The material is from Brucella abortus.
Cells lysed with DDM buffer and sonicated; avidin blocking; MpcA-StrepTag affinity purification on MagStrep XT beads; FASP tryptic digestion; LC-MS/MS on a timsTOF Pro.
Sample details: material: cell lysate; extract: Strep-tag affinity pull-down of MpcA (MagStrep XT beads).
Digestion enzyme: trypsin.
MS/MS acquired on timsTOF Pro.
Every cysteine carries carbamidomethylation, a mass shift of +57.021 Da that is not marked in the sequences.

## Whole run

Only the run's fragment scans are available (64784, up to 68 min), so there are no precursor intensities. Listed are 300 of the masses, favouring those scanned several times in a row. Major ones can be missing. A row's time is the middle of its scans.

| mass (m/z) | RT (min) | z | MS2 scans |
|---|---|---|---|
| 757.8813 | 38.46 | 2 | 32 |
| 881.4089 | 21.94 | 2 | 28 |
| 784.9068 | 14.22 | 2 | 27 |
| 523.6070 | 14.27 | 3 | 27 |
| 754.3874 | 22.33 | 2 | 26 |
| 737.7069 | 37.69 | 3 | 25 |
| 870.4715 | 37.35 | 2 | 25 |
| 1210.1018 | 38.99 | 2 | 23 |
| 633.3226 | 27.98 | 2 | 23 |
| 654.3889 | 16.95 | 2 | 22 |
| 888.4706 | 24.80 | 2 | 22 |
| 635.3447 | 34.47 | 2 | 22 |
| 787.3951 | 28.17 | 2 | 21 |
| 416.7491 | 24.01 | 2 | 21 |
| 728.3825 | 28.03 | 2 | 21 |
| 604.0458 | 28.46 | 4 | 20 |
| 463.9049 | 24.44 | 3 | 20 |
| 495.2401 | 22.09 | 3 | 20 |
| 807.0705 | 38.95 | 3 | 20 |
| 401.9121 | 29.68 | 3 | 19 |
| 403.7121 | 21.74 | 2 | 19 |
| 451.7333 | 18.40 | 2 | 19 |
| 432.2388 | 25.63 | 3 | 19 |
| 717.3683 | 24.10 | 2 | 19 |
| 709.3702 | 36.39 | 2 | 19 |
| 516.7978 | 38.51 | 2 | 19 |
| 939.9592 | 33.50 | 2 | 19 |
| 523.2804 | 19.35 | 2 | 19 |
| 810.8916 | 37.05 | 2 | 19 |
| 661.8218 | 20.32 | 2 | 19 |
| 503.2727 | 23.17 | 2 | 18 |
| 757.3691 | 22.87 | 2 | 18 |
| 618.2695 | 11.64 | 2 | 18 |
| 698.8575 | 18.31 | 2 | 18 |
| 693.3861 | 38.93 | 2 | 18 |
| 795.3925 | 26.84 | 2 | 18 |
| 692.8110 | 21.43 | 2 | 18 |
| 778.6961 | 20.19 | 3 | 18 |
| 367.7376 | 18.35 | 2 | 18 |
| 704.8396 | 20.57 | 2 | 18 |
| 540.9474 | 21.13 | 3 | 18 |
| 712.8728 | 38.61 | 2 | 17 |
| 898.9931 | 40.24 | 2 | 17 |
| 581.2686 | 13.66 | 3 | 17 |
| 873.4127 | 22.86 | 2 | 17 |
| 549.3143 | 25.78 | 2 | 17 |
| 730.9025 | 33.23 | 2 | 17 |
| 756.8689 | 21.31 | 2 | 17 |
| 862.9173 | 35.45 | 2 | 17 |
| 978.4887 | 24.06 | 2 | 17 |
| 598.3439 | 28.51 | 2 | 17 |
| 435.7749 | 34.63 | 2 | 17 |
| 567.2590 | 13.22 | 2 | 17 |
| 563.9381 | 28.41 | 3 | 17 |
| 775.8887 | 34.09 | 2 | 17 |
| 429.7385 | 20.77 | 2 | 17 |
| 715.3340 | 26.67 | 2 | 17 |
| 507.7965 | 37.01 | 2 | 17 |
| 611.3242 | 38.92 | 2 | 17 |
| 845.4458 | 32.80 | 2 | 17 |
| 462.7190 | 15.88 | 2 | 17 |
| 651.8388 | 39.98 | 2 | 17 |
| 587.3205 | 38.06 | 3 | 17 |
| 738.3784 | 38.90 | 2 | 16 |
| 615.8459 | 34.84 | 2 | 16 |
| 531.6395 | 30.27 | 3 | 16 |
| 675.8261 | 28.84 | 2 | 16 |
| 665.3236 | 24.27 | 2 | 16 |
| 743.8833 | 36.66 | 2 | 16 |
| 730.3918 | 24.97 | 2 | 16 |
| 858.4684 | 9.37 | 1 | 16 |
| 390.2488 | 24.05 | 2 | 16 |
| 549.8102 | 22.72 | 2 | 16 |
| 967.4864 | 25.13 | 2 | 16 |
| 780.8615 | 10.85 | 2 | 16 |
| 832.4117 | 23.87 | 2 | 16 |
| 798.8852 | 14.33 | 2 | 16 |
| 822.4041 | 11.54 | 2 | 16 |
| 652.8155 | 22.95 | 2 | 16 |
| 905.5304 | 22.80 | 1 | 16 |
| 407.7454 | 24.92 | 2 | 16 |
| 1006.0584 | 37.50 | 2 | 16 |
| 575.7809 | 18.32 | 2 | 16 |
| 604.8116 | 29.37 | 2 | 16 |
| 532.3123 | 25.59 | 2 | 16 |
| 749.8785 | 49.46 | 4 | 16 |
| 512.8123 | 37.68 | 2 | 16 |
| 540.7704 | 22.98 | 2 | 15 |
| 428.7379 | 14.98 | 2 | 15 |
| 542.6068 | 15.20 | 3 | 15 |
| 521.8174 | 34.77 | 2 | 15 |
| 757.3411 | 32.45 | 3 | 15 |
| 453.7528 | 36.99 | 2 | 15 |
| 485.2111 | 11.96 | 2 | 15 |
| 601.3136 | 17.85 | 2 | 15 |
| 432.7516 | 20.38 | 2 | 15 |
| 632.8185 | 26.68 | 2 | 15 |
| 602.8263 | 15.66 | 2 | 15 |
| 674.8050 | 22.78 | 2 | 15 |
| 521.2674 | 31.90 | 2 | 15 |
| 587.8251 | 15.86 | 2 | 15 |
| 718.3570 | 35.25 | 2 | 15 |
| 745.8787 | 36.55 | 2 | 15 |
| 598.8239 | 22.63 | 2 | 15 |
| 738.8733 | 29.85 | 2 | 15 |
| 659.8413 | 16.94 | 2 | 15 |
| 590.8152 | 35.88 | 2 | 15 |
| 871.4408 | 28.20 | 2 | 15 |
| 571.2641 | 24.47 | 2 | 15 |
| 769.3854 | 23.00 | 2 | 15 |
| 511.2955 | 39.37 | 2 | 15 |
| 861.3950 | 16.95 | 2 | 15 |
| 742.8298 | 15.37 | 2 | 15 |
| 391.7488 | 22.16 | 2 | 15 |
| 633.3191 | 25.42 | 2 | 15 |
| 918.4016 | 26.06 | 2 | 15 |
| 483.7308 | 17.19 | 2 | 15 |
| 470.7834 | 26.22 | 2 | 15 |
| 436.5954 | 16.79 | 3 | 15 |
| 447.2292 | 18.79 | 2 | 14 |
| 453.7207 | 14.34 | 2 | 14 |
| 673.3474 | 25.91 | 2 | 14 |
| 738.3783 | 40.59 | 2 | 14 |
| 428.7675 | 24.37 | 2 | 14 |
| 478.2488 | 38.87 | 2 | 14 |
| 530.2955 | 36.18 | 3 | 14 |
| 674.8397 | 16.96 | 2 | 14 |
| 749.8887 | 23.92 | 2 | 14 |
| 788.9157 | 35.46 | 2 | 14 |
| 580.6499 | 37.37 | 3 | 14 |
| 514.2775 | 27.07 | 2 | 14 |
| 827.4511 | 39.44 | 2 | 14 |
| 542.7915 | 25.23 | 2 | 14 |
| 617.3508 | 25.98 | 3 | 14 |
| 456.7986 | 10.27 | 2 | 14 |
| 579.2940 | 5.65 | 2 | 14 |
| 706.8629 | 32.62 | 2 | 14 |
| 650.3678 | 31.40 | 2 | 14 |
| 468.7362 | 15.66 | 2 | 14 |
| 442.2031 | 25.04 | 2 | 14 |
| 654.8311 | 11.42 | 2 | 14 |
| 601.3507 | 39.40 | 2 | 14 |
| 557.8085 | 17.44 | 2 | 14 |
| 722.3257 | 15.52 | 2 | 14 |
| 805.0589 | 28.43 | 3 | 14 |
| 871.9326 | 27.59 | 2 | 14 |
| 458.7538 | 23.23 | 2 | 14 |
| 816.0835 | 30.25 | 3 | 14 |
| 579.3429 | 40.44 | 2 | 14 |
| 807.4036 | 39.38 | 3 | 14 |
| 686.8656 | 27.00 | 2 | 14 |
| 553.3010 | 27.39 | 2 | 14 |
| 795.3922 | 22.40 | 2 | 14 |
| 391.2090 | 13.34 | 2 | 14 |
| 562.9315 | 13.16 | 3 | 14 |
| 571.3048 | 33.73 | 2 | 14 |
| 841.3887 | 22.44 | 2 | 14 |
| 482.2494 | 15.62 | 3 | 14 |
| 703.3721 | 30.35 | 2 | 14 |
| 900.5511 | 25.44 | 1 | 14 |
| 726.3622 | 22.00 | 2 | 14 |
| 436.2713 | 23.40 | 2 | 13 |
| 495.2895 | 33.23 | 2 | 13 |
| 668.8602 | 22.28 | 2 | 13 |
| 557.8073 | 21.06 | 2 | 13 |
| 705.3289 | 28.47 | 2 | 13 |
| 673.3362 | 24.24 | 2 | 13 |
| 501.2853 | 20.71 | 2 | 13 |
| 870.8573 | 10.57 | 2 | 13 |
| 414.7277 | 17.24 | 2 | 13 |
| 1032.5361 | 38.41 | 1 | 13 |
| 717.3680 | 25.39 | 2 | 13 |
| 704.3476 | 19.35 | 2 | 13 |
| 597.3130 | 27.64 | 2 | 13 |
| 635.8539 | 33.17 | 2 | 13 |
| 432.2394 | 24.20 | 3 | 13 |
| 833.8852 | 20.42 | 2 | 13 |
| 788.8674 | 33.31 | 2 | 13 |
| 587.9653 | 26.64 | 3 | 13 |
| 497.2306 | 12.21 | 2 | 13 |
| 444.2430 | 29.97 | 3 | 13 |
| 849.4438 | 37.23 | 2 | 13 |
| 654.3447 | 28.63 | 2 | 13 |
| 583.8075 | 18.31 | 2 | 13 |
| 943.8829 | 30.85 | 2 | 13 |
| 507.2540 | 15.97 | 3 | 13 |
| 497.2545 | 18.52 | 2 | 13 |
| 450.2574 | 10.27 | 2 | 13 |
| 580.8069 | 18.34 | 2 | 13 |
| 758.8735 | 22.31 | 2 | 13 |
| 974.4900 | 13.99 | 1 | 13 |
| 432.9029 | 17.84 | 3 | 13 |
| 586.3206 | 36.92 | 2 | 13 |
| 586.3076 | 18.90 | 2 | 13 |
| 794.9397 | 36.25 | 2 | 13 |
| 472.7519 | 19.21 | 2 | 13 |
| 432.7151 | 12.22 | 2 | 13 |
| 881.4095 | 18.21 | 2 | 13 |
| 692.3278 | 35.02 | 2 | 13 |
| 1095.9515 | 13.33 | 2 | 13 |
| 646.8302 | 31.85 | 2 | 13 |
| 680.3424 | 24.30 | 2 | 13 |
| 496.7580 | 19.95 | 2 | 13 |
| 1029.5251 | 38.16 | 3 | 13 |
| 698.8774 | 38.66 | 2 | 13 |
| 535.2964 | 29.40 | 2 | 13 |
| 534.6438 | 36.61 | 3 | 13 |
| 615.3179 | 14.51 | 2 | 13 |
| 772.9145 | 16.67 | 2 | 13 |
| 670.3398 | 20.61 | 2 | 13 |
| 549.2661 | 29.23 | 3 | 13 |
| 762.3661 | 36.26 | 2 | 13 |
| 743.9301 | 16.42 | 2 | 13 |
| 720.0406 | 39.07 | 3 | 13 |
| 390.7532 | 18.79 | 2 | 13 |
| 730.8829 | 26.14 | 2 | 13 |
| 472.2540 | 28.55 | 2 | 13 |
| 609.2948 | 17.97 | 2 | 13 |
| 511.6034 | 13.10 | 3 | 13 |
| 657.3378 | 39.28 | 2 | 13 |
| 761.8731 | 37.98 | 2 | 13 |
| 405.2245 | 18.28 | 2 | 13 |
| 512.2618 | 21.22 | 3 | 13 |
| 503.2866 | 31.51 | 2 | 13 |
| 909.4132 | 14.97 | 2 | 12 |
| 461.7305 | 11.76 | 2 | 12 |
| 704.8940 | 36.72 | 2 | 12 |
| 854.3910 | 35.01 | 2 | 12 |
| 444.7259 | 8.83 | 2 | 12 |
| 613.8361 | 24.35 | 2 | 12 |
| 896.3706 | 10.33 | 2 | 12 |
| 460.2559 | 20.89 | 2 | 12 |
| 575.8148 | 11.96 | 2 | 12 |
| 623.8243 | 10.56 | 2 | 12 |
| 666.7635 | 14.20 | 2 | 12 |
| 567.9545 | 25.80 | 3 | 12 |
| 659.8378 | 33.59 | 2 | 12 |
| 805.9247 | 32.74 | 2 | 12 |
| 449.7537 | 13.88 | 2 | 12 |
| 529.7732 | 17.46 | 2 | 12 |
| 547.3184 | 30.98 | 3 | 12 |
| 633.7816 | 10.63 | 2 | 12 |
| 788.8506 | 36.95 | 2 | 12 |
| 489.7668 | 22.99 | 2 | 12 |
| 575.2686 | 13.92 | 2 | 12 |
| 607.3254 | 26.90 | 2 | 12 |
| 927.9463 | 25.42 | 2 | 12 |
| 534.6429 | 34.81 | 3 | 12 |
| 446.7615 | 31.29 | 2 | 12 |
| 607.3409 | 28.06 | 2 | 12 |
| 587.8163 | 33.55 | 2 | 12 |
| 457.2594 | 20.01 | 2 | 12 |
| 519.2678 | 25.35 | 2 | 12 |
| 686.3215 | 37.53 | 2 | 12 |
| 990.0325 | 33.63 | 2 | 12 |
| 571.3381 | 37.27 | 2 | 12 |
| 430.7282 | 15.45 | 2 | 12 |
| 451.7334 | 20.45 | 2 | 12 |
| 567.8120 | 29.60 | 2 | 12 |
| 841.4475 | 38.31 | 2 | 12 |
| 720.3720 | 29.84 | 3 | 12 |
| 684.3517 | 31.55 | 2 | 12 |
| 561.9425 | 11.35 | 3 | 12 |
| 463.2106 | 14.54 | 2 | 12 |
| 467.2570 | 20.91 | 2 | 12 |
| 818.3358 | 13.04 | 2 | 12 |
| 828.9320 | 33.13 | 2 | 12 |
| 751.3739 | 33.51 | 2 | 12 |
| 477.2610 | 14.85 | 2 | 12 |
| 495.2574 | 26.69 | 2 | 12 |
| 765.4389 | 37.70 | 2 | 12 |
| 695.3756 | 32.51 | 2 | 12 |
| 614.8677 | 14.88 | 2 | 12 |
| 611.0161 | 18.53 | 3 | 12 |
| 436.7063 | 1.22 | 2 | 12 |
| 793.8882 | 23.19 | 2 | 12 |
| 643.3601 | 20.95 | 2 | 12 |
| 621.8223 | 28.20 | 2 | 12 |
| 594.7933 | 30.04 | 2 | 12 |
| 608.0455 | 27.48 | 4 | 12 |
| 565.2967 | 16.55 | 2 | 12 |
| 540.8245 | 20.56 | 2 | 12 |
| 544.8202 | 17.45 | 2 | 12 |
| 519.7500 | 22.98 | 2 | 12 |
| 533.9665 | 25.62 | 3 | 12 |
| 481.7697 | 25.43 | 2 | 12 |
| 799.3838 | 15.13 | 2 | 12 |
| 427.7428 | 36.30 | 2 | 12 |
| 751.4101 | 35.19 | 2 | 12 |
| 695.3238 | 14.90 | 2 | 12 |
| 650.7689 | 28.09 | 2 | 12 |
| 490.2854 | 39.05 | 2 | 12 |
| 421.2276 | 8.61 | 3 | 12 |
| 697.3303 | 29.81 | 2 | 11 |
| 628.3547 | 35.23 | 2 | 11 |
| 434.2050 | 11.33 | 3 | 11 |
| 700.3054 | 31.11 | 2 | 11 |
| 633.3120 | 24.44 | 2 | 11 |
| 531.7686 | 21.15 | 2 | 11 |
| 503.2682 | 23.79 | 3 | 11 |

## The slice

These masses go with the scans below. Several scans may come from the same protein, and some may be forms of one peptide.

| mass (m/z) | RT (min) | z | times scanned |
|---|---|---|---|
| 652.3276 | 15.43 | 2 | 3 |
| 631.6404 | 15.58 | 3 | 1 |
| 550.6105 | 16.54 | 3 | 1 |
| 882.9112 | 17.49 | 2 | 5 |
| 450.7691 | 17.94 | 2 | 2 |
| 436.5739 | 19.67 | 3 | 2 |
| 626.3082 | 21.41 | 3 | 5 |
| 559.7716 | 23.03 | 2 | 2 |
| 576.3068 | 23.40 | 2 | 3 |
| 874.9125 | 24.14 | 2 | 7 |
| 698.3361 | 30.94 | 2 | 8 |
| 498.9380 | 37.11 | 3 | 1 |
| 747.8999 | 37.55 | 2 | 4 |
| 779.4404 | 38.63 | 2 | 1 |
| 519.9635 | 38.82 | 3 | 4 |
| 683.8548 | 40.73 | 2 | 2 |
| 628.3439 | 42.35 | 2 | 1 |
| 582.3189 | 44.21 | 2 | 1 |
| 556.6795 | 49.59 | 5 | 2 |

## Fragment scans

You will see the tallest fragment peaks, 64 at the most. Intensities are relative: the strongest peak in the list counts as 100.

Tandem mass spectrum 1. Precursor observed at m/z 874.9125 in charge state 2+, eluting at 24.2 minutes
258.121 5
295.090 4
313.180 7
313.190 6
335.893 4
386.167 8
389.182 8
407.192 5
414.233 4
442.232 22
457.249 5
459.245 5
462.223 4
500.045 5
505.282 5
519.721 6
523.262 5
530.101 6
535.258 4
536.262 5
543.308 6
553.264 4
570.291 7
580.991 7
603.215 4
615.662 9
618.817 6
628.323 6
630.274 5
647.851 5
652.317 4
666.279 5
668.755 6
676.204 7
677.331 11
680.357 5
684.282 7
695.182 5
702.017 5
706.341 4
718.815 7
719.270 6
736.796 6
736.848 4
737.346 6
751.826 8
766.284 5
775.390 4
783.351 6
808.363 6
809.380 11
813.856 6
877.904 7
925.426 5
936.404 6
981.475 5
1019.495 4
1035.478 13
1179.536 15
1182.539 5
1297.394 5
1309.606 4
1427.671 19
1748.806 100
Ranked matches:
1. LAQEQGSVEMGDEISR | good, 90%
Protein: Acetyl-coenzyme A carboxylase carboxyl transferase subunit alpha (accA, Q57AM5)
Interpreted peaks: 936.404 y8 | 1035.478 y9 | 1179.536 y11 | 718.815 y13++ | 313.190 b3 | 442.232 b4 | 570.291 b5 | 553.264 b5-NH3 | 925.426 b9-NH3 | 414.233 a4

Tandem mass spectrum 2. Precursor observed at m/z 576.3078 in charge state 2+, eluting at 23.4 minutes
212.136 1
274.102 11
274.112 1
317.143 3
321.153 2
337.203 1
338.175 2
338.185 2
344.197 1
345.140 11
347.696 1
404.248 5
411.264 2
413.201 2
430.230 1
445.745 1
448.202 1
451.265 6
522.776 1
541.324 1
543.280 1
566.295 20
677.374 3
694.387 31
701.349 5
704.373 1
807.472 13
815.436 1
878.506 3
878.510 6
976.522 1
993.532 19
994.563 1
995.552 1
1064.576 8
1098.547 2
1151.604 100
Ranked matches:
1. SADALKDIYR | firm, 99%
Protein: Acetyl-coenzyme A carboxylase carboxyl transferase subunit alpha (accA, Q57AM5)
Interpreted peaks: 338.185 y2 | 451.265 y3 | 566.295 y4 | 694.387 y5 | 347.696 y5++ | 807.472 y6 | 878.510 y7 | 993.532 y8 | 1064.576 y9 | 274.102 b3 | 345.140 b4 | 701.349 b7 | 321.153 y2-NH3 | 677.374 y5-NH3 | 976.522 y8-NH3 | 317.143 a4 | 1151.604 p

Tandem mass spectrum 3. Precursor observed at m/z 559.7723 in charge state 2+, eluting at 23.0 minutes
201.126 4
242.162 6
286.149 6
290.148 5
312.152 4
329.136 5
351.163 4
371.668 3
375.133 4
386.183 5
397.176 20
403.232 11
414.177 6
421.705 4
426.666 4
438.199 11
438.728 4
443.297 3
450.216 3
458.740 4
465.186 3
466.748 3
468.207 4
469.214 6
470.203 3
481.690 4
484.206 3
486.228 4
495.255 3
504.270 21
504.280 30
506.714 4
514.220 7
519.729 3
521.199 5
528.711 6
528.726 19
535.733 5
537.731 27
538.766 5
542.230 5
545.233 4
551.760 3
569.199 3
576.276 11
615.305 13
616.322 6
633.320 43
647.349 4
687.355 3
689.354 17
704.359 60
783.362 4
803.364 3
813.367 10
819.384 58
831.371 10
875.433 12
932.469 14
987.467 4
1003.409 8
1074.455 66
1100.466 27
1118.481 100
Ranked matches:
1. EGLDAETLDR | firm, 99%
Protein: ArsC family protein (BruAb1_0395, Q57EZ2)
Interpreted peaks: 290.148 y2 | 403.232 y3 | 504.280 y4 | 633.320 y5 | 704.359 y6 | 819.384 y7 | 932.469 y8 | 495.255 y9++ | 486.228 b5 | 615.305 y5-H2O | 397.176 b4-H2O | 468.207 b5-H2O

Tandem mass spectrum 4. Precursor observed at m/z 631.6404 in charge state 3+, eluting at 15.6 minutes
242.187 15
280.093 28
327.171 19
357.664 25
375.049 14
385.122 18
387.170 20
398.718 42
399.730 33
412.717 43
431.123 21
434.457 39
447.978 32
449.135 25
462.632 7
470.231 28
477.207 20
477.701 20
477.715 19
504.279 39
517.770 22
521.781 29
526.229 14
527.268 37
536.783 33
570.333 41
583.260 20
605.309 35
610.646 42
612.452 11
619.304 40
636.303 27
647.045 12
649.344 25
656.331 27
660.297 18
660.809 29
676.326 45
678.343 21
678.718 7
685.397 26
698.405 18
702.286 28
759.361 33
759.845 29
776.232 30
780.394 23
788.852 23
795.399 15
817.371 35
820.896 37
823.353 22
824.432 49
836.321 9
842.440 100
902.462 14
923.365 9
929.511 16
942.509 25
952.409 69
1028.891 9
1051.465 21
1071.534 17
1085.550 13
Ranked matches:
1. KLAQEQGSVEM(+15.99)GDEISR | firm, 99%
Protein: Acetyl-coenzyme A carboxylase carboxyl transferase subunit alpha (accA, Q57AM5)
Interpreted peaks: 504.279 y4 | 619.304 y5 | 676.326 y6 | 823.353 y7 | 952.409 y8 | 1051.465 y9 | 242.187 b2 | 570.333 b5 | 842.440 b8 | 759.845 b14++ | 759.361 y7-CH4SO | 817.371 y15-H2O++ | 824.432 b8-H2O | 412.717 b8-H2O++ | 527.268 b10-NH3++ | 449.135 internal EM(+15.99)GD

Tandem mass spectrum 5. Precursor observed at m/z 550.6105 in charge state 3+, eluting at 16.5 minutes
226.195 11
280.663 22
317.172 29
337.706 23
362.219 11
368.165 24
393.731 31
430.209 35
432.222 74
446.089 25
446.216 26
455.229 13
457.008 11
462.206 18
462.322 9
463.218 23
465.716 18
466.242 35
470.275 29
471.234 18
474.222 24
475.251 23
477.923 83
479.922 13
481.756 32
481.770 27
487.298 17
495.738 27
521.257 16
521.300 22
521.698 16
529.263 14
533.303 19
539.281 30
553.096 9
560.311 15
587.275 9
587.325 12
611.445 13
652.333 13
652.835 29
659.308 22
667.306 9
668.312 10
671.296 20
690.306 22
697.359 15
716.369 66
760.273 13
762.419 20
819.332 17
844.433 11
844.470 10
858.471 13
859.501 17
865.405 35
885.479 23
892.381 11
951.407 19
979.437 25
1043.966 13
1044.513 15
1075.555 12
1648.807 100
Ranked matches:
1. SMKDIDGETLKQER | firm, 99%
Protein: Acetyl-coenzyme A carboxylase carboxyl transferase subunit alpha (accA, Q57AM5)
Interpreted peaks: 432.222 y3 | 560.311 y4 | 280.663 y4++ | 1075.555 y9 | 652.333 y11++ | 716.369 y12++ | 477.923 y12+++ | 462.206 b4 | 690.306 b6 | 885.479 y7-H2O | 529.263 y9-H2O++

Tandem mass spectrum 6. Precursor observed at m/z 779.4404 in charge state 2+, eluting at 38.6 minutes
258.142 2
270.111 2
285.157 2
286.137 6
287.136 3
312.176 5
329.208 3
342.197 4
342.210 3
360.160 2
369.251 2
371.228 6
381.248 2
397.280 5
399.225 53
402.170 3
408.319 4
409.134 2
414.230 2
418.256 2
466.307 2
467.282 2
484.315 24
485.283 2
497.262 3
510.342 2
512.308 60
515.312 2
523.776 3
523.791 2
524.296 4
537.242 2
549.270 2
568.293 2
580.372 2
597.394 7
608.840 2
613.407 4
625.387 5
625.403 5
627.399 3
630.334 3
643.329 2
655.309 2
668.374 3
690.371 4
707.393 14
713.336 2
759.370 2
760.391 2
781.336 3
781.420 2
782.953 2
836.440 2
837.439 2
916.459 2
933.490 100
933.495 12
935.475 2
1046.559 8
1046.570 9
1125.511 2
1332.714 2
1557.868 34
Ranked matches:
1. IIDGIIPEPLGGAHR | firm, 99%
Protein: Acetyl-coenzyme A carboxylase carboxyl transferase subunit alpha (accA, Q57AM5)
Interpreted peaks: 312.176 y2 | 497.262 y5 | 707.393 y7 | 836.440 y8 | 933.490 y9 | 1046.570 y10 | 523.791 y10++ | 608.840 y12++ | 342.197 b3 | 399.225 b4 | 512.308 b5 | 625.387 b6 | 690.371 y7-NH3 | 916.459 y9-NH3 | 371.228 a4 | 484.315 a5 | 597.394 a6 | 1557.868 p | 286.137 internal IDG | 381.248 internal GIIP

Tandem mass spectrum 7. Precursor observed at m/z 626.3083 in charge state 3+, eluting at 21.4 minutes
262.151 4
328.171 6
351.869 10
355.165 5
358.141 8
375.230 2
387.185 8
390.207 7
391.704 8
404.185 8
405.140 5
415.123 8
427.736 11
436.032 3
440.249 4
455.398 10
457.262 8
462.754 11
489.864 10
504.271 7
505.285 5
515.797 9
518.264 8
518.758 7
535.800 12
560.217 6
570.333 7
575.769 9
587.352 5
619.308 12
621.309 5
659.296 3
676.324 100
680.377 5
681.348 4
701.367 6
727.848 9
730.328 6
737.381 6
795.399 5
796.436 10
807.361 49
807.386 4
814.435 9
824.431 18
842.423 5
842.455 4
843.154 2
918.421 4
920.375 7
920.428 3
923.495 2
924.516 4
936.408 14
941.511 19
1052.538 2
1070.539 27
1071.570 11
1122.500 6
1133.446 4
Against scan 4, this peptide measures about 16.00 Da lighter. The peaks in common include that scan's b5, b8, y4, y5 and y6. Moved by the same mass: scan 4's y7 to 807.361, y8 to 936.408.
Ranked matches:
1. KLAQEQGSVEMGDEISR | firm, 99%
Protein: Acetyl-coenzyme A carboxylase carboxyl transferase subunit alpha (accA, Q57AM5)
Interpreted peaks: 262.151 y2 | 375.230 y3 | 504.271 y4 | 619.308 y5 | 676.324 y6 | 807.361 y7 | 404.185 y7++ | 936.408 y8 | 1122.500 y10 | 570.333 b5 | 842.423 b8 | 941.511 b9 | 1070.539 b10 | 659.296 y6-NH3 | 680.377 b6-H2O | 681.348 b6-NH3 | 737.381 b7-H2O | 824.431 b8-H2O | 923.495 b9-H2O | 1052.538 b10-H2O | 814.435 a8

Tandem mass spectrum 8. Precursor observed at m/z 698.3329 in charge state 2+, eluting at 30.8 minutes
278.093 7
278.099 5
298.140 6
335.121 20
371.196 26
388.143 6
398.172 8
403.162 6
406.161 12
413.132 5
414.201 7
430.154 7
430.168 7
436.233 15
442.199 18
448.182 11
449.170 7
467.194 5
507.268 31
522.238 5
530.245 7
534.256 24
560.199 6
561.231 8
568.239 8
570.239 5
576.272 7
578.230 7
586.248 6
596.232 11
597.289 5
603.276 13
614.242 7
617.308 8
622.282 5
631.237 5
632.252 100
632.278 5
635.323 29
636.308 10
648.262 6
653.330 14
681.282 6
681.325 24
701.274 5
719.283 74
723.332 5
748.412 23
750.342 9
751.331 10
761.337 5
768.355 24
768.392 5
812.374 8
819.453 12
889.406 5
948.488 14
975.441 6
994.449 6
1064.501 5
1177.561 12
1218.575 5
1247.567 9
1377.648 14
Ranked matches:
1. FANDEALQAGFGR | firm, 99%
Protein: Acetyl-coenzyme A carboxylase carboxyl transferase subunit alpha (accA, Q57AM5)
Interpreted peaks: 436.233 y4 | 507.268 y5 | 635.323 y6 | 748.412 y7 | 819.453 y8 | 948.488 y9 | 1177.561 y11 | 448.182 b4 | 648.262 b6 | 761.337 b7 | 889.406 b8 | 430.168 b4-H2O | 560.199 b5-NH3 | 631.237 b6-NH3 | 430.154 internal ANDE

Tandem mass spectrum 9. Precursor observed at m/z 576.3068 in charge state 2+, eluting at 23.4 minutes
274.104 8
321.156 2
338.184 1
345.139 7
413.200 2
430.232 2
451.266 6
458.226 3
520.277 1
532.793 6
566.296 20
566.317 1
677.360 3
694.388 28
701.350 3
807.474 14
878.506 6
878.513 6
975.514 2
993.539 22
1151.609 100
The same precursor as scan 2 and at about the same time. The peaks in common include that scan's b7, y2, y3, y4, y5, y6, y7 and y8.
Ranked matches:
1. SADALKDIYR | firm, 99%
Protein: Acetyl-coenzyme A carboxylase carboxyl transferase subunit alpha (accA, Q57AM5)
Interpreted peaks: 338.184 y2 | 451.266 y3 | 566.296 y4 | 694.388 y5 | 807.474 y6 | 878.506 y7 | 993.539 y8 | 532.793 y9++ | 274.104 b3 | 345.139 b4 | 458.226 b5 | 701.350 b7 | 321.156 y2-NH3 | 677.360 y5-NH3 | 430.232 a5 | 1151.609 p | 520.277 internal KDIY

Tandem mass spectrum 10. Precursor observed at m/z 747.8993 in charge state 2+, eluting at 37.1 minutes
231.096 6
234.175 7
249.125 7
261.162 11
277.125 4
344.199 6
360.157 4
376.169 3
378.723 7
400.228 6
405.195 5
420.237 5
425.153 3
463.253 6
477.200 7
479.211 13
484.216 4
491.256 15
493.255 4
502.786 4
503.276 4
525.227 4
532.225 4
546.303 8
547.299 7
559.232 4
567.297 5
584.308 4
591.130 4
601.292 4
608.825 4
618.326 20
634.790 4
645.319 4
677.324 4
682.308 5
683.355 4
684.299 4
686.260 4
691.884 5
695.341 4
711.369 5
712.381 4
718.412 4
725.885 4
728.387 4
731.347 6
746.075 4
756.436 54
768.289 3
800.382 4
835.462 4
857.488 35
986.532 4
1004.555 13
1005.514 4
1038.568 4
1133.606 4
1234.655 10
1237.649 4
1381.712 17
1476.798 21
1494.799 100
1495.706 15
Ranked matches:
1. LFTEFTPLAGDRK | firm, 99%
Protein: Acetyl-coenzyme A carboxylase carboxyl transferase subunit alpha (accA, Q57AM5)
Interpreted peaks: 546.303 y5 | 756.436 y7 | 378.723 y7++ | 857.488 y8 | 1004.555 y9 | 502.786 y9++ | 1133.606 y10 | 567.297 y10++ | 1234.655 y11 | 1381.712 y12 | 261.162 b2 | 491.256 b4 | 400.228 y3-H2O | 420.237 y8-H2O++ | 986.532 y9-H2O | 608.825 y11-H2O++ | 344.199 b3-H2O | 1494.799 p

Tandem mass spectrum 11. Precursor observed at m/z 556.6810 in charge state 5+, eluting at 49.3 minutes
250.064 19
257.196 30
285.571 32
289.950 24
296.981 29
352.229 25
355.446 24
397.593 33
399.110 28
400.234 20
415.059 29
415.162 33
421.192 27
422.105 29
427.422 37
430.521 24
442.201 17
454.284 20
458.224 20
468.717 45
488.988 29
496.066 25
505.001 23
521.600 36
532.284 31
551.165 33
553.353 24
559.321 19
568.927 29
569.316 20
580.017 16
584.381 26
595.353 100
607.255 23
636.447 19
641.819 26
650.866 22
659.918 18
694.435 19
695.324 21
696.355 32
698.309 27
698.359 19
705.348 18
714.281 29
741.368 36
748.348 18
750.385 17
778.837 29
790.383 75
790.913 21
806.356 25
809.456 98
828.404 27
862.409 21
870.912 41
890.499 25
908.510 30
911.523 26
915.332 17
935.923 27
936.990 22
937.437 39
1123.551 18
Ranked matches: unidentified

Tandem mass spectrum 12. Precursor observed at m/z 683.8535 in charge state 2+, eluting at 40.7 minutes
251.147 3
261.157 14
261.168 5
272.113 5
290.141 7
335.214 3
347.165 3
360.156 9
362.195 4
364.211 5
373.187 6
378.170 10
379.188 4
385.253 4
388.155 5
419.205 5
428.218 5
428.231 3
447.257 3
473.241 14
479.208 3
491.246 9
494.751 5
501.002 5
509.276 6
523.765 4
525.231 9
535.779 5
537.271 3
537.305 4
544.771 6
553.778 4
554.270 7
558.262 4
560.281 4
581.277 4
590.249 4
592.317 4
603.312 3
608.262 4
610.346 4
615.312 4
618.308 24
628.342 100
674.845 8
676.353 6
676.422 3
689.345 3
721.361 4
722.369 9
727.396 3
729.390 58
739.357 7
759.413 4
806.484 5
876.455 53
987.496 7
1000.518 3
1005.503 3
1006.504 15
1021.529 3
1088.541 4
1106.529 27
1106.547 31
Against scan 10, the neutral mass is about 128.09 Da lighter. The peaks in common include scan 10's b2 and b4. Moved by the same mass: that scan's y7 to 628.342 (y6 here), y8 to 729.390 (y7 here), y9 to 876.455 (y8 here), y10 to 1005.503 (y9 here), y11 to 1106.547 (y10 here).
Ranked matches:
1. LFTEFTPLAGDR | firm, 99%
Protein: Acetyl-coenzyme A carboxylase carboxyl transferase subunit alpha (accA, Q57AM5)
Interpreted peaks: 290.141 y2 | 347.165 y3 | 628.342 y6 | 729.390 y7 | 876.455 y8 | 1005.503 y9 | 1106.547 y10 | 553.778 y10++ | 261.157 b2 | 491.246 b4 | 739.357 b6 | 987.496 y9-H2O | 1088.541 y10-H2O | 544.771 y10-H2O++ | 618.308 y11-H2O++ | 473.241 b4-H2O | 721.361 b6-H2O | 674.845 p-H2O++ | 525.231 internal FTEF

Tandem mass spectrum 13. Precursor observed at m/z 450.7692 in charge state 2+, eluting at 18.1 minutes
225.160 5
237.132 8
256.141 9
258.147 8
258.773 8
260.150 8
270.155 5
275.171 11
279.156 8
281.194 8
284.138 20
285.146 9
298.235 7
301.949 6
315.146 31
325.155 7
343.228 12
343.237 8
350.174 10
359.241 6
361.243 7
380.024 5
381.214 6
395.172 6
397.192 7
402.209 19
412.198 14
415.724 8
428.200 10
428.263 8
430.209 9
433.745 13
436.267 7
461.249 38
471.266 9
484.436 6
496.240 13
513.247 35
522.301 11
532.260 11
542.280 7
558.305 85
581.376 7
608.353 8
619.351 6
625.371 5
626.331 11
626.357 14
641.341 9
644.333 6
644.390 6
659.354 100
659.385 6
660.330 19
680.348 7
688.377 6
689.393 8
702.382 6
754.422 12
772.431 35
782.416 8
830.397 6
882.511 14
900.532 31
Ranked matches:
1. KLTPWQK | firm, 99%
Protein: Acetyl-coenzyme A carboxylase carboxyl transferase subunit alpha (accA, Q57AM5)
Interpreted peaks: 275.171 y2 | 461.249 y3 | 558.305 y4 | 659.354 y5 | 772.431 y6 | 343.237 b3 | 626.357 b5 | 754.422 b6 | 258.147 y2-NH3 | 641.341 y5-H2O | 225.160 b2-NH3 | 608.353 b5-H2O | 900.532 p | 412.198 internal PWQ | 513.247 internal TPWQ

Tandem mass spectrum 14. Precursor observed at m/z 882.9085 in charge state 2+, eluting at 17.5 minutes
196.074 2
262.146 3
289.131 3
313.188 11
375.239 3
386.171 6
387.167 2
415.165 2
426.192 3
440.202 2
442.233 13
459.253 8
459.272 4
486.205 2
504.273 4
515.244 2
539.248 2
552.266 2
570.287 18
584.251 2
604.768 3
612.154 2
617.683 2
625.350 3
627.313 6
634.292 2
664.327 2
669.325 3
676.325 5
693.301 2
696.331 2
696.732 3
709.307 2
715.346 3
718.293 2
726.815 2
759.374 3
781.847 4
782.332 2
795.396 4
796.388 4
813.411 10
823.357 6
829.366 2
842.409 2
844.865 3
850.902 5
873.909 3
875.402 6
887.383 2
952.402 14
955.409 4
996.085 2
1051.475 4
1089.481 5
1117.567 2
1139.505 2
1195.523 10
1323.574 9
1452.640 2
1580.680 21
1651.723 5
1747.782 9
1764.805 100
Against scan 1, the neutral mass is about 15.99 Da heavier. The peaks in common include that scan's b3, b4 and b5. Moved by the same mass, divided by the ion's charge: that scan's y8 to 952.402, y9 to 1051.475, y11 to 1195.523, y13++ to 726.815.
Ranked matches:
1. LAQEQGSVEM(+15.99)GDEISR | firm, 99%
Protein: Acetyl-coenzyme A carboxylase carboxyl transferase subunit alpha (accA, Q57AM5)
Interpreted peaks: 262.146 y2 | 375.239 y3 | 504.273 y4 | 676.325 y6 | 823.357 y7 | 952.402 y8 | 1051.475 y9 | 1195.523 y11 | 1323.574 y12 | 1452.640 y13 | 726.815 y13++ | 1580.680 y14 | 1651.723 y15 | 313.188 b3 | 442.233 b4 | 570.287 b5 | 627.313 b6 | 813.411 b8 | 1089.481 b10 | 718.293 y13-NH3++ | 781.847 y14-H2O++ | 782.332 y14-NH3++ | 696.331 b7-H2O | 795.396 b8-H2O | 796.388 b8-NH3 | 850.902 p-CH4SO++ | 873.909 p-H2O++ | 1764.805 p

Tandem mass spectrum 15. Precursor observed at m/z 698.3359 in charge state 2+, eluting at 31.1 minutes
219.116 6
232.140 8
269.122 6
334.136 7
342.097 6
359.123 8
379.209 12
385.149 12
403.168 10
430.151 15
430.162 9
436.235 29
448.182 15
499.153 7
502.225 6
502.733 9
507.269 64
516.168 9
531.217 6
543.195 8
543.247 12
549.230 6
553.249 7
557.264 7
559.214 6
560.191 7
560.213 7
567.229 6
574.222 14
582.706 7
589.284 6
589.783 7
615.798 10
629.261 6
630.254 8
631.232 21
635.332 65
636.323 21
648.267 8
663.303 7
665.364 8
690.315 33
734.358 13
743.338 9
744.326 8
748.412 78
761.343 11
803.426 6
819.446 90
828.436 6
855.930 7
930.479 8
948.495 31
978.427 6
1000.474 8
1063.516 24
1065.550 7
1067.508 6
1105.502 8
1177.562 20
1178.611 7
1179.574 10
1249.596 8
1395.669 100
The same precursor as scan 8 and at about the same time. Shared peaks include scan 8's b7, y4, y5, y6, y7, y8, y9 and y11.
Ranked matches:
1. FANDEALQAGFGR | firm, 99%
Protein: Acetyl-coenzyme A carboxylase carboxyl transferase subunit alpha (accA, Q57AM5)
Interpreted peaks: 232.140 y2 | 379.209 y3 | 436.235 y4 | 507.269 y5 | 635.332 y6 | 748.412 y7 | 819.446 y8 | 948.495 y9 | 1063.516 y10 | 1177.562 y11 | 589.284 y11++ | 219.116 b2 | 448.182 b4 | 648.267 b6 | 761.343 b7 | 930.479 y9-H2O | 615.798 y12-H2O++ | 559.214 b5-H2O | 560.191 b5-NH3 | 630.254 b6-H2O | 631.232 b6-NH3 | 743.338 b7-H2O | 744.326 b7-NH3 | 1395.669 p | 359.123 internal NDE | 589.783 y11++ M+1

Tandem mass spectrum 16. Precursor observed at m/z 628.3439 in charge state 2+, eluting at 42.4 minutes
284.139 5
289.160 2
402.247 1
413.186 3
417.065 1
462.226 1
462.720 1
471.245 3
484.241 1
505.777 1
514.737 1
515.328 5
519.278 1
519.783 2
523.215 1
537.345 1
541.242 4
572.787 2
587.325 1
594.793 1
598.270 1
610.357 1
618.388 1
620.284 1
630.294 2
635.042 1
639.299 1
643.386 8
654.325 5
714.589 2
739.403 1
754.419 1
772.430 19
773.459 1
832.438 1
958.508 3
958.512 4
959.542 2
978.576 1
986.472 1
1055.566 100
Ranked matches:
1. TVPWEQLLNR | firm, 99%
Protein: ArsC family protein (BruAb1_0395, Q57EZ2)
Interpreted peaks: 289.160 y2 | 402.247 y3 | 515.328 y4 | 643.386 y5 | 772.430 y6 | 958.512 y7 | 1055.566 y8 | 754.419 y6-H2O | 471.245 y7-NH3++ | 519.278 y8-H2O++ | 284.139 internal PW | 541.242 internal PWEQ | 654.325 internal PWEQL

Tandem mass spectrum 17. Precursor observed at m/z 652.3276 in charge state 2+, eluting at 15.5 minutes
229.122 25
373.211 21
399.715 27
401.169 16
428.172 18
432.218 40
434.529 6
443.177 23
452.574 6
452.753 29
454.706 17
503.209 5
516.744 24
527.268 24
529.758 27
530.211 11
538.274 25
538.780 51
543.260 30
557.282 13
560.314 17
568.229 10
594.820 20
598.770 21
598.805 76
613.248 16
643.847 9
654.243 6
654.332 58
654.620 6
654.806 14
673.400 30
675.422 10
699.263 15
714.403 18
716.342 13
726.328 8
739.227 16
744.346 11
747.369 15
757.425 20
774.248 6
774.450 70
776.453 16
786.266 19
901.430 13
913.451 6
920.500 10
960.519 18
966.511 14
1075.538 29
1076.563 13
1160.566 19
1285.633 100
Against scan 5, the neutral mass is about 346.17 Da lighter. Shared peaks include scan 5's y3, y4 and y9.
Ranked matches:
1. DIDGETLKQER | firm, 99%
Protein: Acetyl-coenzyme A carboxylase carboxyl transferase subunit alpha (accA, Q57AM5)
Interpreted peaks: 432.218 y3 | 560.314 y4 | 673.400 y5 | 774.450 y6 | 960.519 y8 | 1075.538 y9 | 538.274 y9++ | 594.820 y10++ | 229.122 b2 | 401.169 b4 | 530.211 b5 | 744.346 b7 | 757.425 y6-NH3 | 529.758 y9-NH3++ | 613.248 b6-H2O | 726.328 b7-H2O

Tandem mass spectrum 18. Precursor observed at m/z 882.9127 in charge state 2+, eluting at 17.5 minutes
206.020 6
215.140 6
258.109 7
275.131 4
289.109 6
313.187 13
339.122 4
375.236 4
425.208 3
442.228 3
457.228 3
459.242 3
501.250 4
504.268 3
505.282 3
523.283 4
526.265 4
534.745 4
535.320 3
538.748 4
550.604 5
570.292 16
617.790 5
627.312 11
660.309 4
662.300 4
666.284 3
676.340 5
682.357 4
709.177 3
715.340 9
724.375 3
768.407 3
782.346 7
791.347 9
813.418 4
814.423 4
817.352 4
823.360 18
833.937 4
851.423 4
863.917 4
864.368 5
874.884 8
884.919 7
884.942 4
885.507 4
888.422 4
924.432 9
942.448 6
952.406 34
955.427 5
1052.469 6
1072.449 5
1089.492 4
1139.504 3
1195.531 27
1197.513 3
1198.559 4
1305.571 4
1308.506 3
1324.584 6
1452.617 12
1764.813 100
Same precursor as scan 14 and at about the same time. Shared peaks include that scan's b8, b10, y3, y4, y7, y8, y11 and y13.
Ranked matches:
1. LAQEQGSVEM(+15.99)GDEISR | firm, 99%
Protein: Acetyl-coenzyme A carboxylase carboxyl transferase subunit alpha (accA, Q57AM5)
Interpreted peaks: 375.236 y3 | 504.268 y4 | 823.360 y7 | 952.406 y8 | 1195.531 y11 | 662.300 y12++ | 1452.617 y13 | 313.187 b3 | 442.228 b4 | 570.292 b5 | 627.312 b6 | 813.418 b8 | 942.448 b9 | 1089.492 b10 | 1305.571 y12-H2O | 782.346 y14-NH3++ | 817.352 y15-H2O++ | 425.208 b4-NH3 | 924.432 b9-H2O | 1072.449 b10-NH3 | 1764.813 p

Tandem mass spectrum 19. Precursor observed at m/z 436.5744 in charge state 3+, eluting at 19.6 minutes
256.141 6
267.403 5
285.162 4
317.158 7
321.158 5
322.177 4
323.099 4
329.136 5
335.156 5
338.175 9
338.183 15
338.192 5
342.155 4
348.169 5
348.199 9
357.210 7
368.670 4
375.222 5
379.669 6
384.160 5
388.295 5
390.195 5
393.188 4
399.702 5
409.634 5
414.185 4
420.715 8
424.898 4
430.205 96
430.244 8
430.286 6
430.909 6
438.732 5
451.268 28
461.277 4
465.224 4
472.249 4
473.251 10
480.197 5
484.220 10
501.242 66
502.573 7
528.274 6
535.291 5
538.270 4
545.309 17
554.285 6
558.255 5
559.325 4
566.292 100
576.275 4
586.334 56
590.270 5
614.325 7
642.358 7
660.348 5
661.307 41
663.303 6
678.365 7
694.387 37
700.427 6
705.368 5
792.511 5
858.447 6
Relative to scan 2, this peptide measures about 156.10 Da heavier. The peaks in common include scan 2's y2, y3, y4 and y5. Shifted by that mass: that scan's b3 to 430.205 (b4 here), b4 to 501.242 (b5 here).
Ranked matches:
1. RSADALKDIYR | firm, 99%
Protein: Acetyl-coenzyme A carboxylase carboxyl transferase subunit alpha (accA, Q57AM5)
Interpreted peaks: 338.183 y2 | 451.268 y3 | 566.292 y4 | 694.387 y5 | 430.205 b4 | 501.242 b5 | 614.325 b6 | 321.158 y2-NH3 | 484.220 b5-NH3 | 420.715 b8-NH3++ | 586.334 a6

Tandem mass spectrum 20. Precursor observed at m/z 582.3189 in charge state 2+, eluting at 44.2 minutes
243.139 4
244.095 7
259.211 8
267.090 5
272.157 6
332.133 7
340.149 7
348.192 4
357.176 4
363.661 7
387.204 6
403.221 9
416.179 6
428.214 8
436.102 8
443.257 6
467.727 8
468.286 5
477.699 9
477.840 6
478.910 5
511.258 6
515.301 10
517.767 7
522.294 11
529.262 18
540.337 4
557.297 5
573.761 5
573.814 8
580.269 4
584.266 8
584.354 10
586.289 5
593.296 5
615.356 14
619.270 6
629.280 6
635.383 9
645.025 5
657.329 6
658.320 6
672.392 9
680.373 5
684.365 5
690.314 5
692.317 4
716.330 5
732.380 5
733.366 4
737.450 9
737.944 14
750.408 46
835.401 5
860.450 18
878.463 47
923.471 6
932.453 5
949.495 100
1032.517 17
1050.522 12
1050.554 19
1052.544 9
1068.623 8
Ranked matches:
1. ITAQDLFDLK | firm, 99%
Protein: Acetyl-coenzyme A carboxylase carboxyl transferase subunit alpha (accA, Q57AM5)
Interpreted peaks: 522.294 y4 | 635.383 y5 | 750.408 y6 | 878.463 y7 | 949.495 y8 | 1050.554 y9 | 529.262 b5 | 732.380 y6-H2O | 733.366 y6-NH3 | 860.450 y7-H2O | 1032.517 y9-H2O | 511.258 b5-H2O | 573.814 p-NH3++ | 244.095 internal QD | 357.176 internal QDL | 416.179 internal TAQD | 428.214 internal AQDL

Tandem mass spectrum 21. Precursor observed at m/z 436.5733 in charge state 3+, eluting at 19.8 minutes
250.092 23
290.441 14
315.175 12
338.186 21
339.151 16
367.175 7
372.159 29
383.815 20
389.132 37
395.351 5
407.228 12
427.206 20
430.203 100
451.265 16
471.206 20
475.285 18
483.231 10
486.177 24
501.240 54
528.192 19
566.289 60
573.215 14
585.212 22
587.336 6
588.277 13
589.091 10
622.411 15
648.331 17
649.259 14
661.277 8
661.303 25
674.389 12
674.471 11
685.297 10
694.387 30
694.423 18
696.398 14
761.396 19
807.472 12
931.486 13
The same precursor as scan 19 and at about the same time. Recurring here: that scan's b4, b5, y2, y3, y4 and y5.
Ranked matches:
1. RSADALKDIYR | firm, 99%
Protein: Acetyl-coenzyme A carboxylase carboxyl transferase subunit alpha (accA, Q57AM5)
Interpreted peaks: 338.186 y2 | 451.265 y3 | 566.289 y4 | 694.387 y5 | 807.472 y6 | 315.175 b3 | 430.203 b4 | 501.240 b5 | 483.231 b5-H2O

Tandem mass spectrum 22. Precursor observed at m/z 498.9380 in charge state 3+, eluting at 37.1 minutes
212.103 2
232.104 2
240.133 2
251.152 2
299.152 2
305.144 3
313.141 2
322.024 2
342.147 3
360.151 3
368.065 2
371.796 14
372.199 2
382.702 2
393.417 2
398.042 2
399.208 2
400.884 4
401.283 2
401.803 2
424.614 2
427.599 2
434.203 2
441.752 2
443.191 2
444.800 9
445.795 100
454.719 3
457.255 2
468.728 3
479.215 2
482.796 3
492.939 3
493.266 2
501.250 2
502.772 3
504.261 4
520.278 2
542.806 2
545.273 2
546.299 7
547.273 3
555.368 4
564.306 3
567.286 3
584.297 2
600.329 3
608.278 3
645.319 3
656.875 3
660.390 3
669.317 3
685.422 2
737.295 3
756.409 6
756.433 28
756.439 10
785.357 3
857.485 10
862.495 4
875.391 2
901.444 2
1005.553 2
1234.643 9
The same neutral mass as scan 10, in a different charge state and at about the same time. Recurring here: scan 10's y5, y7, y8 and y11.
Ranked matches:
1. LFTEFTPLAGDRK | good, 90%
Protein: Acetyl-coenzyme A carboxylase carboxyl transferase subunit alpha (accA, Q57AM5)
Interpreted peaks: 546.299 y5 | 756.439 y7 | 857.485 y8 | 1234.643 y11 | 457.255 y4-H2O | 493.266 p-NH3+++

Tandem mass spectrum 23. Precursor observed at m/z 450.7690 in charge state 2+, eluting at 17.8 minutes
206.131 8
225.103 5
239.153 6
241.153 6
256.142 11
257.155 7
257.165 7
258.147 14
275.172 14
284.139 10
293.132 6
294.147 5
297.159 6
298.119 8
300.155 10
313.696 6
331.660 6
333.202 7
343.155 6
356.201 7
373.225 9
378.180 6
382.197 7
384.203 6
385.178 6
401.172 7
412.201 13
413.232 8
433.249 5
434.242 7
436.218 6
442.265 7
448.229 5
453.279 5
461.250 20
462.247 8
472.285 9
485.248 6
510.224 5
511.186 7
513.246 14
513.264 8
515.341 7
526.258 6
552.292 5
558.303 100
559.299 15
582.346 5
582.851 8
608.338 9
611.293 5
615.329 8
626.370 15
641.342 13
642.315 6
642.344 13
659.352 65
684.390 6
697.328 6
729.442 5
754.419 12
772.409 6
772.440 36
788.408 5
Same precursor as scan 13 and at about the same time. Shared peaks include scan 13's b5, b6, y2, y3, y4, y5 and y6.
Ranked matches:
1. KLTPWQK | firm, 99%
Protein: Acetyl-coenzyme A carboxylase carboxyl transferase subunit alpha (accA, Q57AM5)
Interpreted peaks: 275.172 y2 | 461.250 y3 | 558.303 y4 | 659.352 y5 | 772.440 y6 | 626.370 b5 | 754.419 b6 | 258.147 y2-NH3 | 641.342 y5-H2O | 642.315 y5-NH3 | 284.139 internal PW | 412.201 internal PWQ | 513.246 internal TPWQ

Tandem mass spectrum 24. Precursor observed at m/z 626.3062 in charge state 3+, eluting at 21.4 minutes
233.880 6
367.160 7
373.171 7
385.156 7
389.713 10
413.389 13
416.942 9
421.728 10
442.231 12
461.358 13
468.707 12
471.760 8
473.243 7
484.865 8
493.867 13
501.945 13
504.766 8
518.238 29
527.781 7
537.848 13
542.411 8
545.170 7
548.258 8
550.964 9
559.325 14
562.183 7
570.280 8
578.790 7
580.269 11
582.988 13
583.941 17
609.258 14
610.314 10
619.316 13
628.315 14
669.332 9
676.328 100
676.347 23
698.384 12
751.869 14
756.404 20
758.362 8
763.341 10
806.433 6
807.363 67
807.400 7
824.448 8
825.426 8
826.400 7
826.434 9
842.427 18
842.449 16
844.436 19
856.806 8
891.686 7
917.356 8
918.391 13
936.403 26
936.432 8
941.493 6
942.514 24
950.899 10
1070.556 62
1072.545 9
The same precursor as scan 7 and at about the same time. Shared peaks include scan 7's b8, b9, b10, y5, y6, y7 and y8.
Ranked matches:
1. KLAQEQGSVEMGDEISR | good, 90%
Protein: Acetyl-coenzyme A carboxylase carboxyl transferase subunit alpha (accA, Q57AM5)
Interpreted peaks: 619.316 y5 | 676.328 y6 | 807.363 y7 | 936.403 y8 | 468.707 y8++ | 518.238 y9++ | 698.384 b6 | 842.427 b8 | 421.728 b8++ | 941.493 b9 | 1070.556 b10 | 918.391 y8-H2O | 825.426 b8-NH3 | 373.171 internal GSVE | 442.231 internal LAQE | 826.434 b8-NH3 M+1

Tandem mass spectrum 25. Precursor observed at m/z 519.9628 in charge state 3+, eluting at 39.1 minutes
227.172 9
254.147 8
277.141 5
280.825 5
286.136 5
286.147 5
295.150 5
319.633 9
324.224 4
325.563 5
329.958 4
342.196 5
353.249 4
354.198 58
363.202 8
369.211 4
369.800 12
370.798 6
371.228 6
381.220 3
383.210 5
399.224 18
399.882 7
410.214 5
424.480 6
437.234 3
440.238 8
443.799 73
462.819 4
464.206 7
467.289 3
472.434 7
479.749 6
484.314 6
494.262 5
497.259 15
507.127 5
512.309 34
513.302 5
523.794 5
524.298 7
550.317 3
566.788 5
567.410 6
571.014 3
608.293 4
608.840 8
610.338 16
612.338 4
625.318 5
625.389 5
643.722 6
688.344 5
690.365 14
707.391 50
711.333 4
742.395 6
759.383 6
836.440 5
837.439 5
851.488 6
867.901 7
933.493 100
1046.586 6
The same neutral mass as scan 6, in a different charge state and at about the same time. The peaks in common include that scan's b6, y5, y7, y8, y9, y10, y10++ and y12++.
Ranked matches:
1. IIDGIIPEPLGGAHR | firm, 99%
Protein: Acetyl-coenzyme A carboxylase carboxyl transferase subunit alpha (accA, Q57AM5)
Interpreted peaks: 383.210 y3 | 440.238 y4 | 497.259 y5 | 610.338 y6 | 707.391 y7 | 354.198 y7++ | 836.440 y8 | 933.493 y9 | 1046.586 y10 | 523.794 y10++ | 608.840 y12++ | 227.172 b2 | 342.196 b3 | 399.224 b4 | 512.309 b5 | 625.389 b6 | 851.488 b8 | 295.150 y2-NH3 | 690.365 y7-NH3 | 410.214 y8-NH3++ | 381.220 b4-H2O | 371.228 a4 | 484.314 a5 | 494.262 internal PEPLG | 837.439 y8 M+1

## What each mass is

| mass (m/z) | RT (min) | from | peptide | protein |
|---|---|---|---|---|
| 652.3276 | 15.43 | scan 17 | DIDGETLKQER | accA |
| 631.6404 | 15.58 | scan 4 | KLAQEQGSVEM(+15.99)GDEISR | accA |
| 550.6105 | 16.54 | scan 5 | SMKDIDGETLKQER | accA |
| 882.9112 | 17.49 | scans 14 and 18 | LAQEQGSVEM(+15.99)GDEISR | accA |
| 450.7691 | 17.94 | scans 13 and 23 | KLTPWQK | accA |
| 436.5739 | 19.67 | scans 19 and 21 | RSADALKDIYR | accA |
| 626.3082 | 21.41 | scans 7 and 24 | KLAQEQGSVEMGDEISR | accA |
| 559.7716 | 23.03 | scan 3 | EGLDAETLDR | ArsC family protein (Q57EZ2) |
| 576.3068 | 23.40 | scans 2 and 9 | SADALKDIYR | accA |
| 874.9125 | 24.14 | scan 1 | LAQEQGSVEMGDEISR | accA |
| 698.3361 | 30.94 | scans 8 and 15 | FANDEALQAGFGR | accA |
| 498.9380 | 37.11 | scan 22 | LFTEFTPLAGDRK | accA |
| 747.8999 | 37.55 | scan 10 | LFTEFTPLAGDRK | accA |
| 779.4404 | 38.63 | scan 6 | IIDGIIPEPLGGAHR | accA |
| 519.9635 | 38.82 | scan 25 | IIDGIIPEPLGGAHR | accA |
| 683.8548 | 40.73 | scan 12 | LFTEFTPLAGDR | accA |
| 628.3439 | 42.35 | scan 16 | TVPWEQLLNR | ArsC family protein (Q57EZ2) |
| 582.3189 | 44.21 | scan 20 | ITAQDLFDLK | accA |
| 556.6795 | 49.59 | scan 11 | unknown | - |

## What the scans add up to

- Scans 1, 2, 4, 5, 6, 7, 8, 9, 10, 12, 13, 14, 15, 17, 18, 19, 20, 21, 22, 23, 24 and 25: 12 peptides of Acetyl-coenzyme A carboxylase carboxyl transferase subunit alpha (accA, Q57AM5). These scans cover residues 23-39, 43-60, 79-104, 250-274 and 293-306 of its 317 residues.
- Scans 3 and 16: 2 peptides of ArsC family protein (BruAb1_0395, Q57EZ2). These scans cover residues 36-45 and 49-58 of its 116 residues.